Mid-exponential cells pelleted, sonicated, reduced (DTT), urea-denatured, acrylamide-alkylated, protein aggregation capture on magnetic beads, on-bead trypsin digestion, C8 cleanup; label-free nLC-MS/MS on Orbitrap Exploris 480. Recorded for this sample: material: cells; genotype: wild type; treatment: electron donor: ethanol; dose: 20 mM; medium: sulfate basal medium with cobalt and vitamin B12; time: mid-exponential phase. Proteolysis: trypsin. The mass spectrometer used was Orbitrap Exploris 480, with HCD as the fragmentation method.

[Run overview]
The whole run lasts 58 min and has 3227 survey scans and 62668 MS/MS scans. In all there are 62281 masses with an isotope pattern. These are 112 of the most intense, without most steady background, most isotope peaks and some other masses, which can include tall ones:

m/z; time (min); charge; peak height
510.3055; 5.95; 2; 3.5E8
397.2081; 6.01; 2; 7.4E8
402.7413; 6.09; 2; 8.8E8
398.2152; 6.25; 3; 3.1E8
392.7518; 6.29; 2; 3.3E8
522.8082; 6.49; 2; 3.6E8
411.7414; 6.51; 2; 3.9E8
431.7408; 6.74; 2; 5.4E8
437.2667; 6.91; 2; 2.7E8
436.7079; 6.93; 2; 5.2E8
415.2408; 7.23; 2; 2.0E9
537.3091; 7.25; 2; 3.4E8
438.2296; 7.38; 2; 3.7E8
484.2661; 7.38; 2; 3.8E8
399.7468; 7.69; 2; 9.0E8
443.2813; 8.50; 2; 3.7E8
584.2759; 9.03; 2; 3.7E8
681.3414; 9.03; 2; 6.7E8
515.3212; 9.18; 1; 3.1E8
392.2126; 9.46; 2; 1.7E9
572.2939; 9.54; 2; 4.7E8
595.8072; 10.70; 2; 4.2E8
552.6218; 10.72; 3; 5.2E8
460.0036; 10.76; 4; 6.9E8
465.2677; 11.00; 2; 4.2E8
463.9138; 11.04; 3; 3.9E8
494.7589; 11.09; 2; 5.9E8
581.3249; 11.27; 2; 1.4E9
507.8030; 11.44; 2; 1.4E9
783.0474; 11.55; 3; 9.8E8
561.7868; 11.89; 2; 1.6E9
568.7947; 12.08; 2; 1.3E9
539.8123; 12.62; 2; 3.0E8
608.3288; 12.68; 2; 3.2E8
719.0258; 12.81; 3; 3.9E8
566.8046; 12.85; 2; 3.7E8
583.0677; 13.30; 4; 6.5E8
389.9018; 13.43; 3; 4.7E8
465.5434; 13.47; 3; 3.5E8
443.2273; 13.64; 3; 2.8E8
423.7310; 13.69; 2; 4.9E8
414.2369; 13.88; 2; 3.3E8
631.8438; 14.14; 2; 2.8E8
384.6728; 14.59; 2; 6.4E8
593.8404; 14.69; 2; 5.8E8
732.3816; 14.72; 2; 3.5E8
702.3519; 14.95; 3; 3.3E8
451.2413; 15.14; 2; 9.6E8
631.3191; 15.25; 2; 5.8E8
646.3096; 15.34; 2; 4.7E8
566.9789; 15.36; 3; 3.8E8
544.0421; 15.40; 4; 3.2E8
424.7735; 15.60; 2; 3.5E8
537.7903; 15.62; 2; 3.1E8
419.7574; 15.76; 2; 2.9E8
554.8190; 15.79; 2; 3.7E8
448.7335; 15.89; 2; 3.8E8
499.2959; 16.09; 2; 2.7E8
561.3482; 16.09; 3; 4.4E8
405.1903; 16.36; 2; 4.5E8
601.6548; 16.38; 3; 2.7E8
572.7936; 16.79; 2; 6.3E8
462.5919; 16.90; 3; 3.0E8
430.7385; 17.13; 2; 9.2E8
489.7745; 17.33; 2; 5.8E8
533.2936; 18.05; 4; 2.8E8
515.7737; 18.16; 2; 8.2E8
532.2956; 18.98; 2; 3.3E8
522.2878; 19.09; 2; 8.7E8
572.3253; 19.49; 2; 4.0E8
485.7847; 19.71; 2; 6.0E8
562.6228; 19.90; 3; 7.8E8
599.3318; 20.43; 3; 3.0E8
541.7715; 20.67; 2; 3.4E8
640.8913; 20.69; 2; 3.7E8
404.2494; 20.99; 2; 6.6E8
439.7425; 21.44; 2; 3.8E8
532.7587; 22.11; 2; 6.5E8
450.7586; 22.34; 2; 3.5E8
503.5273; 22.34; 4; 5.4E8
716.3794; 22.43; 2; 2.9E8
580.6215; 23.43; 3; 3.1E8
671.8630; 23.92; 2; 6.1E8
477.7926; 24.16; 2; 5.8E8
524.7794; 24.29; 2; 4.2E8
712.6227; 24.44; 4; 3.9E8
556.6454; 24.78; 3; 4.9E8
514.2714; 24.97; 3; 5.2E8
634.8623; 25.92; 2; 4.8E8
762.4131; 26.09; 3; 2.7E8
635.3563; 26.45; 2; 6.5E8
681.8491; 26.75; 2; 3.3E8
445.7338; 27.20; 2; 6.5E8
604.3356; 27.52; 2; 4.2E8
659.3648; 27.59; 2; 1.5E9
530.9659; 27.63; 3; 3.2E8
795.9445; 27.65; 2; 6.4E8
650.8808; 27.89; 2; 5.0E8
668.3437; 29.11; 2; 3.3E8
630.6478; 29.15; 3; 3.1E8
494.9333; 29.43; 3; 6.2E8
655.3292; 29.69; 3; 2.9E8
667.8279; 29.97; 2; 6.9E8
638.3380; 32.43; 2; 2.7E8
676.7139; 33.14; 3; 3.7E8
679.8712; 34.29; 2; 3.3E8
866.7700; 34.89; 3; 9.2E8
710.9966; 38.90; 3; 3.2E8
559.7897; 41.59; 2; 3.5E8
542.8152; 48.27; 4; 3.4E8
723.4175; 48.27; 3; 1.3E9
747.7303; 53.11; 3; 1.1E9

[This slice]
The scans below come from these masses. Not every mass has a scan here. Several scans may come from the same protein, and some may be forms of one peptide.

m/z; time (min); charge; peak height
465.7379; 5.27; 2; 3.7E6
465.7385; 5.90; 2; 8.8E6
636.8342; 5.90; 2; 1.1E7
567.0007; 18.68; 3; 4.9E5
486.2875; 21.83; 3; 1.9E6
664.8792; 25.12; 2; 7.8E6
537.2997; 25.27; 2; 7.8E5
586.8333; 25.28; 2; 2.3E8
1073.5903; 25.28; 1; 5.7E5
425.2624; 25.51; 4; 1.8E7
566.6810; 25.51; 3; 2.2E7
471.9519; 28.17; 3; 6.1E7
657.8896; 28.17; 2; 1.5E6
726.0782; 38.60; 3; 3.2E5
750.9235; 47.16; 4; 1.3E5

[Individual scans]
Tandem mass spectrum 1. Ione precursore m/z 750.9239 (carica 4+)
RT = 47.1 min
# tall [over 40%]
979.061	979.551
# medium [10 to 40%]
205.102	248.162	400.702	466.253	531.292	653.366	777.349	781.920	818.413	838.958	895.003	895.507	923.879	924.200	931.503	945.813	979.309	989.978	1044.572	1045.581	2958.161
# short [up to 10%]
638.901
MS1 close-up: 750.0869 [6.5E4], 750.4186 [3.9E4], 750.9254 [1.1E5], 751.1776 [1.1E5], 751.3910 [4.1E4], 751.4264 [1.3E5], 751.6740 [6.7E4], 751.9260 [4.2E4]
Peak annotations:
ion	m/z
y_2 +TK	248.162
y_13(2+)	781.920
y_15(2+) +LI	895.003
y_17(2+) +PA	979.061
b_7	818.413
b_8 +I	931.503
b_8(2+)	466.253
b_9 +I	1044.572
b_7-H2O(2+)	400.702
a_2	205.102
y_15(2+)+i	895.507
b_9+i	1045.581
Suggested sequence: TMEQK(+42.05)GTIIPALITIYADRSFTFITK [doubtful, 35%]

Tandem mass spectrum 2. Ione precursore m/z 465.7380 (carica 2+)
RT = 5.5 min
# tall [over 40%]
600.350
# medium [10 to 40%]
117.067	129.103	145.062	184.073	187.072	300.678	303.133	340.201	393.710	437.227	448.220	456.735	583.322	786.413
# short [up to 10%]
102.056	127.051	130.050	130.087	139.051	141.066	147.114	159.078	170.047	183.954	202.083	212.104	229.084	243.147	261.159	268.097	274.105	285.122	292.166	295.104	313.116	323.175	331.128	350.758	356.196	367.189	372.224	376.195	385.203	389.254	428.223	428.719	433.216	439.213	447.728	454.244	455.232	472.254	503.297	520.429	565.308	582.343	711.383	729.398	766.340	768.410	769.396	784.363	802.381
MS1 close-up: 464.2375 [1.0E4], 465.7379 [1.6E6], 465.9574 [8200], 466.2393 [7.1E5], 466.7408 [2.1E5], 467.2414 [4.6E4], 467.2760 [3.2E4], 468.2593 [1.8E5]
Peak annotations:
ion	m/z
y_1 +K	147.114
y_2 +N	261.159
y_3 +K	389.254
y_4 +N	503.297
y_5 +P	600.350
y_5(2+)	300.678
y_6 +E	729.398
y_7 +G	786.413
y_7(2+)	393.710
y_8(2+) +S	437.227
b_2 +GS	145.062
b_3 +G	202.083
b_4 +E	331.128
b_8	784.363
y_1-H2O	129.103
y_1-NH3	130.087
y_2-H2O	243.147
y_3-NH3	372.224
y_5-NH3	583.322
y_5-NH3(2+)	292.166
y_6-H2O	711.383
y_6-H2O(2+)	356.196
y_7-H2O	768.410
y_7-NH3	769.396
y_7-NH3(2+)	385.203
y_8-H2O(2+)	428.223
y_8-NH3(2+)	428.719
b_2-H2O	127.051
b_3-H2O	184.073
b_4-H2O	313.116
a_2	117.067
a_4	303.133
precursor-H2O(2+)	456.735
int GE-CO	159.078
int GE	187.072
int PN	212.104
int SGE	274.105
int PNK	340.201
int PNKN	454.244
imm E	102.056
Suggested sequence: GSGEPNKNK [confident, 99%]

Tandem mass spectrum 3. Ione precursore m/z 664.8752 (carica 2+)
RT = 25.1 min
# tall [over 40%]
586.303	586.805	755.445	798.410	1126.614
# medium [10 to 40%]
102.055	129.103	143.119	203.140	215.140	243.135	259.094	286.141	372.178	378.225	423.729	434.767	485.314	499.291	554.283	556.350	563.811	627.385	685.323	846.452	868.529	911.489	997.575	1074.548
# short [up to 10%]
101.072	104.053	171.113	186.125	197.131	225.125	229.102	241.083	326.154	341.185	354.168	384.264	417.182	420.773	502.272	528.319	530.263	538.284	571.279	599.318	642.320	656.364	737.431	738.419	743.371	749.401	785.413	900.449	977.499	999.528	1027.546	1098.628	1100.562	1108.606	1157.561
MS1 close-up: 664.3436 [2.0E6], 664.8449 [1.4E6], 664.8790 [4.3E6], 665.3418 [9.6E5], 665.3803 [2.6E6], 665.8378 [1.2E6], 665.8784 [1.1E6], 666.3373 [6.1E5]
Peak annotations:
ion	m/z
y_2 +IA	203.140
b_4	384.264
b_5 +T	485.314
b_6 +A	556.350
b_7 +A	627.385
b_8 +Q	755.445
b_8(2+)	378.225
b_9 +I	868.529
b_9(2+)	434.767
b_10 +E	997.575
b_10(2+)	499.291
b_11 +E	1126.614
b_11(2+)	563.811
y_10-NH3	1027.546
b_8-H2O	737.431
b_8-NH3	738.419
b_11-H2O	1108.606
a_2	129.103
precursor-NH3(2+)	656.364
int IEE-H2O	354.168
int IEE	372.178
imm Q	101.072
imm E	102.055
Suggested sequence: VGKVTAAQIEEIA [confident, 99%]

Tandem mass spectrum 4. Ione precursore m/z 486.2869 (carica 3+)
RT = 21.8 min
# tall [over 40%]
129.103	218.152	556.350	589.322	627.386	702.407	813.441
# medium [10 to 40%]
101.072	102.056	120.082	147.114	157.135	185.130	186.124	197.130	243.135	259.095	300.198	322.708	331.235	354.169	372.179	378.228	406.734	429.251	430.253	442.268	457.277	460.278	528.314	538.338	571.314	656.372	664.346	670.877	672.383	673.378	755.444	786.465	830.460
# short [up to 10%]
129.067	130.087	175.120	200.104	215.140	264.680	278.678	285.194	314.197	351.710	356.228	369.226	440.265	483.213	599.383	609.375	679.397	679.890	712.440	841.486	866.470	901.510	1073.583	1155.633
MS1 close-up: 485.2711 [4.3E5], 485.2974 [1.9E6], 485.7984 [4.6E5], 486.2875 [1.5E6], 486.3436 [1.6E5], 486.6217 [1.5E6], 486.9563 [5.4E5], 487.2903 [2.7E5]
Against scan 3, this peptide measures about 128.10 Da heavier. Recurring here: that scan's b_6, b_7, b_8 and b_8(2+). Shifted by that mass: that scan's y_2 to 331.235 (y_3 here).
Peak annotations:
ion	m/z
y_1 +K	147.114
y_2 +A	218.152
y_3 +I	331.235
y_4 +E	460.278
y_5 +E	589.322
y_6 +I	702.407
y_6(2+)	351.710
y_7 +Q	830.460
y_8 +A	901.510
y_10 +TA	1073.583
y_13(2+) +GKV	679.397
b_3 +VGK	285.194
b_6 +VTA	556.350
b_6(2+)	278.678
b_7 +A	627.386
b_7(2+)	314.197
b_8 +Q	755.444
b_8(2+)	378.228
y_1-NH3	130.087
y_4-H2O	442.268
y_5-H2O	571.314
y_7-NH3	813.441
y_7-H2O(2+)	406.734
y_11-NH3	1155.633
y_13-NH3(2+)	670.877
b_6-H2O	538.338
b_7-H2O	609.375
b_8-H2O(2+)	369.226
a_2	129.103
int IA-CO	157.135
int IA	185.130
int GK	186.124
int AQ	200.104
int IE-CO	215.140
int IE	243.135
int EE	259.095
int IEE-H2O	354.169
int IEE	372.179
imm Q	101.072
imm E	102.056
Suggested sequence: VGKVTAAQIEEIAK [confident, 99%]

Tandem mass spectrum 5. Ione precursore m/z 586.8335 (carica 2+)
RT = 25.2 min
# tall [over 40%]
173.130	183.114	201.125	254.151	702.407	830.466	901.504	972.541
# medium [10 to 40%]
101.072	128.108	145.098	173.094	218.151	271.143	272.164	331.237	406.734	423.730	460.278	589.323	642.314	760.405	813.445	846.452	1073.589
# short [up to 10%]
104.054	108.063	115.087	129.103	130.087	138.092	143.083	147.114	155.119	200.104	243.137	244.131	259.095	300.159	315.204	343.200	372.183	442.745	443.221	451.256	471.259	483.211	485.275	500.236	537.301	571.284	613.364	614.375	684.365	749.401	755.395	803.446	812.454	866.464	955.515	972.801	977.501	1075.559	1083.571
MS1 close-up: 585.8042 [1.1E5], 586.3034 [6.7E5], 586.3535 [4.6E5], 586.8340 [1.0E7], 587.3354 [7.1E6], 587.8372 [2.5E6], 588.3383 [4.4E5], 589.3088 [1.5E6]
Compared with scan 4, this peptide measures about 284.19 Da lighter. Recurring here: that scan's y_2, y_3, y_4, y_5, y_6, y_7, y_8 and y_10. Shifted by that mass, divided by the ion's charge: that scan's b_6 to 272.164 (b_3 here), b_7 to 343.200 (b_4 here), b_8 to 471.259 (b_5 here), y_13(2+) to 537.301 (y_10(2+) here).
Peak annotations:
ion	m/z
y_1 +K	147.114
y_2 +A	218.151
y_3 +I	331.237
y_4 +E	460.278
y_5 +E	589.323
y_6 +I	702.407
y_7 +Q	830.466
y_8 +A	901.504
y_8(2+)	451.256
y_9 +A	972.541
y_10 +T	1073.589
y_10(2+)	537.301
b_2 +VT	201.125
b_3 +A	272.164
b_4 +A	343.200
b_5 +Q	471.259
b_9	955.515
y_1-H2O	129.103
y_1-NH3	130.087
y_7-H2O	812.454
y_7-NH3	813.445
y_7-H2O(2+)	406.734
y_8-NH3(2+)	442.745
b_2-H2O	183.114
b_3-H2O	254.151
a_2	173.130
a_4	315.204
int AA-CO	115.087
int AA	143.083
int TA-CO	145.098
int TA	173.094
int AQ	200.104
int IE	243.137
int TAA	244.131
int EE	259.095
int AAQ	271.143
int QIEE	500.236
imm Q	101.072
Suggested sequence: VTAAQIEEIAK [confident, 99%]

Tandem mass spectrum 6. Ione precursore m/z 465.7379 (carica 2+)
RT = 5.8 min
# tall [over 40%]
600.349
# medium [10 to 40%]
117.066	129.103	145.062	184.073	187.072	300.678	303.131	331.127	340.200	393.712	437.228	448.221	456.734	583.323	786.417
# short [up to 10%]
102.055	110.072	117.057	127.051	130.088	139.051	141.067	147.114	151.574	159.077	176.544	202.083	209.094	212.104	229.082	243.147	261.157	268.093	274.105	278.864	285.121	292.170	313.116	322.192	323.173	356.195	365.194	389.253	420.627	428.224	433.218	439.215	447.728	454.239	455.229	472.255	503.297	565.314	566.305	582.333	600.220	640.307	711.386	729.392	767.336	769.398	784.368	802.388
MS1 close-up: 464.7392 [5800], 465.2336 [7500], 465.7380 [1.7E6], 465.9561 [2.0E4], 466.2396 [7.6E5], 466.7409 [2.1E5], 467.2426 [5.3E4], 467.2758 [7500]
Same precursor as scan 2 and at about the same time. Shared peaks include that scan's y_3, y_4, y_5, y_5(2+), y_6, y_7, y_7(2+) and y_8(2+).
Peak annotations:
ion	m/z
y_1 +K	147.114
y_2 +N	261.157
y_3 +K	389.253
y_4 +N	503.297
y_5 +P	600.349
y_5(2+)	300.678
y_6 +E	729.392
y_7 +G	786.417
y_7(2+)	393.712
y_8(2+) +S	437.228
b_2 +GS	145.062
b_3 +G	202.083
b_4 +E	331.127
b_8	784.368
y_1-H2O	129.103
y_1-NH3	130.088
y_2-H2O	243.147
y_5-NH3	583.323
y_6-H2O	711.386
y_6-H2O(2+)	356.195
y_8-H2O(2+)	428.224
b_2-H2O	127.051
b_3-H2O	184.073
b_4-H2O	313.116
b_8-NH3	767.336
a_2	117.066
a_4	303.131
precursor-H2O(2+)	456.734
int GE-CO	159.077
int GE	187.072
int PN	212.104
int SGE	274.105
int PNK	340.200
imm E	102.055
Suggested sequence: GSGEPNKNK [confident, 99%]

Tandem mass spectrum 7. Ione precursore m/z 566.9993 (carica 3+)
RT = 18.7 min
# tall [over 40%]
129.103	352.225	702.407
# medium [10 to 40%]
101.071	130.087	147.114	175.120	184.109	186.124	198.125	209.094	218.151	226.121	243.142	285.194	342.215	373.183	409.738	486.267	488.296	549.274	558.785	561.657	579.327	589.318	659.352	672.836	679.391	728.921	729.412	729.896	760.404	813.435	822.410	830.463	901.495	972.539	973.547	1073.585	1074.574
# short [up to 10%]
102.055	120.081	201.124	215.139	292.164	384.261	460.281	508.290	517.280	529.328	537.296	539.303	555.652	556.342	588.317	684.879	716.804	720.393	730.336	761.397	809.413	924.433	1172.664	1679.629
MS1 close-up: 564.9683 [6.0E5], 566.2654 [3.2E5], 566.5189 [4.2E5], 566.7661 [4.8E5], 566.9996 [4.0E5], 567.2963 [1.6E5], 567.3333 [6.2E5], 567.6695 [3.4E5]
Relative to scan 4, this peptide measures about 242.14 Da heavier. Recurring here: scan 4's y_2, y_4, y_5, y_6, y_7, y_8, y_10 and y_13(2+).
Peak annotations:
ion	m/z
y_1 +K	147.114
y_2 +A	218.151
y_4 +EI	460.281
y_5 +E	589.318
y_6 +I	702.407
y_7 +Q	830.463
y_8 +A	901.495
y_9 +A	972.539
y_10 +T	1073.585
y_10(2+)	537.296
y_11 +V	1172.664
y_13(2+) +GK	679.391
y_14(2+) +V	728.921
b_2 +NK	243.142
b_3 +V	342.215
b_13(2+)	684.879
y_1-H2O	129.103
y_1-NH3	130.087
y_2-NH3	201.124
y_7-NH3	813.435
b_2-NH3	226.121
int KVG	285.194
int VGKV	384.261
imm Q	101.071
imm E	102.055
y_9+i	973.547
Suggested sequence: NKVGKVTAAQIEEIAK [confident, 99%]
Likely also present: RTDLPPENAQAIYGR/3 at m/z 567.63, with y_1 175.120, b_3 373.183, b_4 486.267, y_4 508.290, y_5 579.327, b_7 809.413

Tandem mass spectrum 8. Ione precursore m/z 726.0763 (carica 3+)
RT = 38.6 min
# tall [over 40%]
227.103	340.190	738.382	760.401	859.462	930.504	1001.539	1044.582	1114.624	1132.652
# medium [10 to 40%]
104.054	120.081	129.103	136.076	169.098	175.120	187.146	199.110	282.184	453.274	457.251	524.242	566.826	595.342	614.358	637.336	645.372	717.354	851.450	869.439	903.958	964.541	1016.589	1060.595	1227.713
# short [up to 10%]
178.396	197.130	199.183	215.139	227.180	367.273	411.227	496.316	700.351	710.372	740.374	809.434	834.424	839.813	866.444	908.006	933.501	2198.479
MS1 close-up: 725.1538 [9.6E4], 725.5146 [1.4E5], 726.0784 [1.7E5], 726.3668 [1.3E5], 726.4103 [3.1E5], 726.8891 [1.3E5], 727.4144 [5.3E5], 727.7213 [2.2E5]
Peak annotations:
ion	m/z
y_1 +R	175.120
y_4 +YAD	524.242
y_5 +I	637.336
y_6 +T	738.382
y_7 +I	851.450
y_8 +L	964.541
y_10 +PA	1132.652
y_10(2+)	566.826
b_6	717.354
b_9 +TII	1044.582
b_18(2+)	1001.539
y_7-NH3	834.424
y_10-H2O	1114.624
y_11-H2O	1227.713
y_11-H2O(2+)	614.358
b_8-H2O(2+)	457.251
a_9	1016.589
int PA	169.098
int TI-CO	187.146
int TI-H2O	197.130
int TI	215.139
int IPA	282.184
int PALIT	496.316
imm M	104.054
imm Y	136.076
Suggested sequence: TMEQK(+42.05)GTIIPALITIYADR [doubtful, 35%]

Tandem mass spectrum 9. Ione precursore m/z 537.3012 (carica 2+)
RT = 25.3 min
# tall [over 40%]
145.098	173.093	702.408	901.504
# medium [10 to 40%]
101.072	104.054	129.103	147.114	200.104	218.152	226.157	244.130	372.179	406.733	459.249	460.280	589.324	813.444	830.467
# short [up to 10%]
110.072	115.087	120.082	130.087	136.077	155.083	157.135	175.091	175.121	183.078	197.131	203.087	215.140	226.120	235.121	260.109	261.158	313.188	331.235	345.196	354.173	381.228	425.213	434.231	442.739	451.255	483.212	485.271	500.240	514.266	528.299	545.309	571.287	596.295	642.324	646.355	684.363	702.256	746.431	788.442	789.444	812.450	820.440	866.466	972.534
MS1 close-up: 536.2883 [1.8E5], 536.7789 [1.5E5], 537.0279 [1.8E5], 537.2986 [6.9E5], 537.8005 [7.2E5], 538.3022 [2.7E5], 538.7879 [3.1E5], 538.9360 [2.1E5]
Relative to scan 5, this peptide measures about 99.06 Da lighter. The two peak together, so the shorter may have broken off the longer in the ion source. Shared peaks include scan 5's y_3, y_4, y_5, y_6, y_7, y_8, y_8(2+) and y_9. Shifted by that mass: that scan's b_3 to 173.093 (b_2 here), b_4 to 244.130 (b_3 here).
Peak annotations:
ion	m/z
y_1 +K	147.114
y_2 +A	218.152
y_3 +I	331.235
y_4 +E	460.280
y_5 +E	589.324
y_6 +I	702.408
y_7 +Q	830.467
y_8 +A	901.504
y_8(2+)	451.255
y_9 +A	972.534
b_2 +TA	173.093
b_3 +A	244.130
b_5 +QI	485.271
y_1-H2O	129.103
y_1-NH3	130.087
y_7-H2O	812.450
y_7-NH3	813.444
y_7-H2O(2+)	406.733
y_8-NH3(2+)	442.739
b_2-H2O	155.083
b_3-H2O	226.120
a_2	145.098
precursor-H2O(2+)	528.299
int AQ	200.104
int AQI	313.188
int IEE	372.179
int QIEE	500.240
imm Q	101.072
Suggested sequence: TAAQIEEIAK [confident, 99%]

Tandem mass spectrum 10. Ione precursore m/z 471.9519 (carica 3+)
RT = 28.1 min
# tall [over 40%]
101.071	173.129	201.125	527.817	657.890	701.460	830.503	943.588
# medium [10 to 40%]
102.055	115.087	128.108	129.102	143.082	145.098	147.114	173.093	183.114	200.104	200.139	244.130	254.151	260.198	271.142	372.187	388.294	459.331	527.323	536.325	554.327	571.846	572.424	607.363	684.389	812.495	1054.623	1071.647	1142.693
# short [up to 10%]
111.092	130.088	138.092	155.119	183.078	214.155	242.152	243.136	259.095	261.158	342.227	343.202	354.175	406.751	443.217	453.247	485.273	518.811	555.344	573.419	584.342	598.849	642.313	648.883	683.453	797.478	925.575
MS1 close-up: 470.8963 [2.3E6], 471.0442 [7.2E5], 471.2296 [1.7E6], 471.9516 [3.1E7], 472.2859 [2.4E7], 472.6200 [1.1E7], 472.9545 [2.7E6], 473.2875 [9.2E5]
Relative to scan 5, the neutral mass is about 241.18 Da heavier. The peaks in common include scan 5's b_2, b_4 and y_1. Moved by the same mass: scan 5's y_2 to 459.331 (y_4 here), y_4 to 701.460 (y_6 here), y_5 to 830.503 (y_7 here), y_6 to 943.588 (y_8 here), y_7 to 1071.647 (y_9 here).
Peak annotations:
ion	m/z
y_1 +K	147.114
y_2 +L	260.198
y_3 +K	388.294
y_4 +A	459.331
y_6 +EI	701.460
y_7 +E	830.503
y_8 +I	943.588
y_9 +Q	1071.647
y_9(2+)	536.325
y_10 +A	1142.693
y_10(2+)	571.846
y_11(2+) +A	607.363
y_12(2+) +T	657.890
b_2 +VT	201.125
b_4 +AA	343.202
b_6 +QI	584.342
y_1-H2O	129.102
y_1-NH3	130.088
y_6-H2O	683.453
y_6-H2O(2+)	342.227
y_7-H2O	812.495
y_7-H2O(2+)	406.751
y_8-H2O	925.575
y_9-NH3	1054.623
y_9-H2O(2+)	527.323
y_9-NH3(2+)	527.817
y_11-NH3(2+)	598.849
y_12-H2O(2+)	648.883
b_2-H2O	183.114
b_3-H2O	254.151
b_5-H2O	453.247
a_2	173.129
int AA-CO	115.087
int AA	143.082
int TA-CO	145.098
int TA	173.093
int AQ	200.104
int AK	200.139
int QI-CO	214.155
int QI	242.152
int IE	243.136
int TAA	244.130
int EE	259.095
int AAQ	271.142
int EEIA	443.217
imm Q	101.071
imm E	102.055
Suggested sequence: VTAAQIEEIAKLK [confident, 99%]

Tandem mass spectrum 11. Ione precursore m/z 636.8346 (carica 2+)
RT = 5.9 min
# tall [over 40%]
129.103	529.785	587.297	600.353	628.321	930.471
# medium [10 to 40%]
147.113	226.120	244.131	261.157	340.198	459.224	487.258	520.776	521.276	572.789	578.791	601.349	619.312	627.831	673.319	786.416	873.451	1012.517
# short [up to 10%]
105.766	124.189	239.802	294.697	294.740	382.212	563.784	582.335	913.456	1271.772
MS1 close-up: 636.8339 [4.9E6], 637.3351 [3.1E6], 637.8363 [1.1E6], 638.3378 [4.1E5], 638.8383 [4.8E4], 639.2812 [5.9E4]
Against scan 2, the neutral mass is about 342.19 Da heavier. Recurring here: scan 2's y_1, y_2, y_5 and y_7. Moved by the same mass: scan 2's b_2 to 487.258 (b_5 here), b_4 to 673.319 (b_7 here).
Peak annotations:
ion	m/z
y_1 +K	147.113
y_2 +N	261.157
y_5 +PNK	600.353
y_7 +GE	786.416
y_8 +S	873.451
y_9 +G	930.471
y_10(2+) +K	529.785
y_11(2+) +D	587.297
b_5	487.258
b_7 +GE	673.319
b_10 +PNK	1012.517
b_11(2+) +N	563.784
y_1-H2O	129.103
y_2-NH3	244.131
y_9-NH3	913.456
y_10-H2O(2+)	520.776
y_10-NH3(2+)	521.276
y_11-NH3(2+)	578.791
b_4-H2O	382.212
precursor-H2O(2+)	627.831
precursor-NH3(2+)	628.321
int PNK	340.198
Suggested sequence: VDKGSGEPNKNK [confident, 99%]

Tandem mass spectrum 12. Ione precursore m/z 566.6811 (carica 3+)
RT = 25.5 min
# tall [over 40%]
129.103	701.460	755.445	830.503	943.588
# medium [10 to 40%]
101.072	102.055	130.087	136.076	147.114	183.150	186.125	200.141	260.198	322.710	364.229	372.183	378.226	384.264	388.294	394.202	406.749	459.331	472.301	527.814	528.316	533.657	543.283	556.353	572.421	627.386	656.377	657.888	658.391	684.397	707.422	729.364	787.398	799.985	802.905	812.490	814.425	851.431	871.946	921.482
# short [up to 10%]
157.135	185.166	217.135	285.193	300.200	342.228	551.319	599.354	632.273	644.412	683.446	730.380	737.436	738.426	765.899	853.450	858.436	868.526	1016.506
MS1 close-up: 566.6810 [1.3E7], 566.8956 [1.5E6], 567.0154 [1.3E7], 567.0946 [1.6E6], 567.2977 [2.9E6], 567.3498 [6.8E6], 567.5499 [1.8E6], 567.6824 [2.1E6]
Against scan 4, the neutral mass is about 241.18 Da heavier. Recurring here: that scan's b_3, b_6, b_7, b_8, b_8(2+) and y_1. Shifted by that mass: scan 4's y_2 to 459.331 (y_4 here), y_3 to 572.421 (y_5 here), y_4 to 701.460 (y_6 here), y_5 to 830.503 (y_7 here), y_6 to 943.588 (y_8 here).
Peak annotations:
ion	m/z
y_1 +K	147.114
y_2 +L	260.198
y_3 +K	388.294
y_4 +A	459.331
y_5 +I	572.421
y_6 +E	701.460
y_7 +E	830.503
y_8 +I	943.588
y_8(2+)	472.301
y_12(2+)	657.888
y_13(2+) +V	707.422
y_15(2+) +GK	799.985
y_15(3+)	533.657
b_3 +VGK	285.193
b_4 +V	384.264
b_6 +TA	556.353
b_7 +A	627.386
b_8 +Q	755.445
b_8(2+)	378.226
b_9 +I	868.526
y_1-NH3	130.087
y_6-H2O	683.446
y_6-H2O(2+)	342.228
y_7-H2O	812.490
y_7-H2O(2+)	406.749
y_9-NH3(2+)	527.814
b_8-H2O	737.436
b_8-NH3	738.426
a_2	129.103
int GK	186.125
int AK	200.141
imm Q	101.072
imm E	102.055
y_12(2+)+i	658.391
Suggested sequence: VGKVTAAQIEEIAKLK [confident, 99%]

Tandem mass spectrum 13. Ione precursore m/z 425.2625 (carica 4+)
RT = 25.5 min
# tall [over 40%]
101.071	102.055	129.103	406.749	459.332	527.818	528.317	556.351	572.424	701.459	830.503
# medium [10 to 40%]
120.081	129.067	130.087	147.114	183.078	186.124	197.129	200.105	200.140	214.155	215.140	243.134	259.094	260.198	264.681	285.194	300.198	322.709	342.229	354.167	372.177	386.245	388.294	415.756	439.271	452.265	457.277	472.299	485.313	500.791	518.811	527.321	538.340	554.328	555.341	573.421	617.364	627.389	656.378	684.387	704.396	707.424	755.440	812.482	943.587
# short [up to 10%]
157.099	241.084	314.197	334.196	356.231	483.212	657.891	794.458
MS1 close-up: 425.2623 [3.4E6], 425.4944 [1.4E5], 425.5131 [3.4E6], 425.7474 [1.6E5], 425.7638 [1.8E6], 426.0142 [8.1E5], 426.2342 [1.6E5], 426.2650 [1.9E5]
The same neutral mass as scan 12, in a different charge state and at about the same time. Recurring here: scan 12's y_4, y_5, y_6, y_7, y_8, y_8(2+), y_12(2+) and y_13(2+).
Peak annotations:
ion	m/z
y_1 +K	147.114
y_2 +L	260.198
y_3 +K	388.294
y_4 +A	459.332
y_5 +I	572.424
y_6 +E	701.459
y_7 +E	830.503
y_7(2+)	415.756
y_8 +I	943.587
y_8(2+)	472.299
y_12(2+)	657.891
y_13(2+) +V	707.424
b_2 +VG	157.099
b_3 +K	285.194
b_5 +VT	485.313
b_6 +A	556.351
b_7 +A	627.389
b_7(2+)	314.197
b_8 +Q	755.440
y_1-NH3	130.087
y_6-H2O(2+)	342.229
y_7-H2O	812.482
y_7-H2O(2+)	406.749
y_9-H2O(2+)	527.321
y_9-NH3(2+)	527.818
b_6-H2O	538.340
a_2	129.103
int GK	186.124
int AQ	200.105
int AK	200.140
int IE-CO	215.140
int EE-H2O	241.084
int IE	243.134
int EE	259.094
int IEE-H2O	354.167
int IEE	372.177
int GKVT	386.245
imm Q	101.071
imm E	102.055
y_9-NH3(2+)+i	528.317
Suggested sequence: VGKVTAAQIEEIAKLK [confident, 99%]

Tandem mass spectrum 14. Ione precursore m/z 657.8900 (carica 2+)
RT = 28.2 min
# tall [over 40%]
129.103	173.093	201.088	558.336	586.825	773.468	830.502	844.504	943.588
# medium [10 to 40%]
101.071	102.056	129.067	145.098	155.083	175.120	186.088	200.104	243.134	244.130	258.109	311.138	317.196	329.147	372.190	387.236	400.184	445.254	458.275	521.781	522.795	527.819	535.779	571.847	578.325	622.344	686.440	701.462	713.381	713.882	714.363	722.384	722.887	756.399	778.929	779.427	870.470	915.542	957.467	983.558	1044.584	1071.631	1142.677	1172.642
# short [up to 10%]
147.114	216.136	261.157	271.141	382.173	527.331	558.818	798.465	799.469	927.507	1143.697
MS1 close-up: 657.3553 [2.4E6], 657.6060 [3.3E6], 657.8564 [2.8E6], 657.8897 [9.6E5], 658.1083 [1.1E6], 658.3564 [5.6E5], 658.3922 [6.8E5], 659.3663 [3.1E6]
Relative to scan 10, the neutral mass is about 99.07 Da lighter. The two peak together, so the shorter may have broken off the longer in the ion source. The peaks in common include scan 10's y_1, y_6, y_7, y_8, y_10 and y_10(2+). Shifted by that mass: scan 10's b_4 to 244.130 (b_3 here).
Peak annotations:
ion	m/z
y_1 +K	147.114
y_6	701.462
y_7 +E	830.502
y_8 +I	943.588
y_10 +AQ	1142.677
y_10(2+)	571.847
b_2 +TA	173.093
b_3 +A	244.130
b_4 +Q	372.190
y_1-H2O	129.103
y_9-NH3(2+)	527.819
b_2-H2O	155.083
a_2	145.098
a_3	216.136
int AAQ	271.141
imm Q	101.071
imm E	102.056
Suggested sequence: TAAQIEEIAKLK [confident, 99%]

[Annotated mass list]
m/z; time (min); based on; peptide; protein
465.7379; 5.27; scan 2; GSGEPNKNK; rplK
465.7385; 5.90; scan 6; GSGEPNKNK; rplK
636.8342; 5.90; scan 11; VDKGSGEPNKNK; rplK
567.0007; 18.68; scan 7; NKVGKVTAAQIEEIAK; rplK
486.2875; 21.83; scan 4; VGKVTAAQIEEIAK; rplK
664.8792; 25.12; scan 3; VGKVTAAQIEEIA; rplK
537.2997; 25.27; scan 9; TAAQIEEIAK; rplK
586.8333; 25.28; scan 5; VTAAQIEEIAK; rplK
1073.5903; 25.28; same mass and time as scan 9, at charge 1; TAAQIEEIAK; rplK
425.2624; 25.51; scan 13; VGKVTAAQIEEIAKLK; rplK
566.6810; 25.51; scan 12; VGKVTAAQIEEIAKLK; rplK
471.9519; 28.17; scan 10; VTAAQIEEIAKLK; rplK
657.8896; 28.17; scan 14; TAAQIEEIAKLK; rplK
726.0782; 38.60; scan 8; TMEQK(+42.05)GTIIPALITIYADR (only a guess); rplK, if the peptide is right
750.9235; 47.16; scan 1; TMEQK(+42.05)GTIIPALITIYADRSFTFITK (only a guess); rplK, if the peptide is right

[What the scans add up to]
- Scans 2, 3, 4, 5, 6, 7, 9, 10, 11, 12, 13 and 14: 10 peptides of Large ribosomal subunit protein uL11 (rplK, A0A4P6HJY7, Solidesulfovibrio carbinolicus). These scans cover residues 85-112 of its 140 residues. Scans 1 and 8 may belong here too.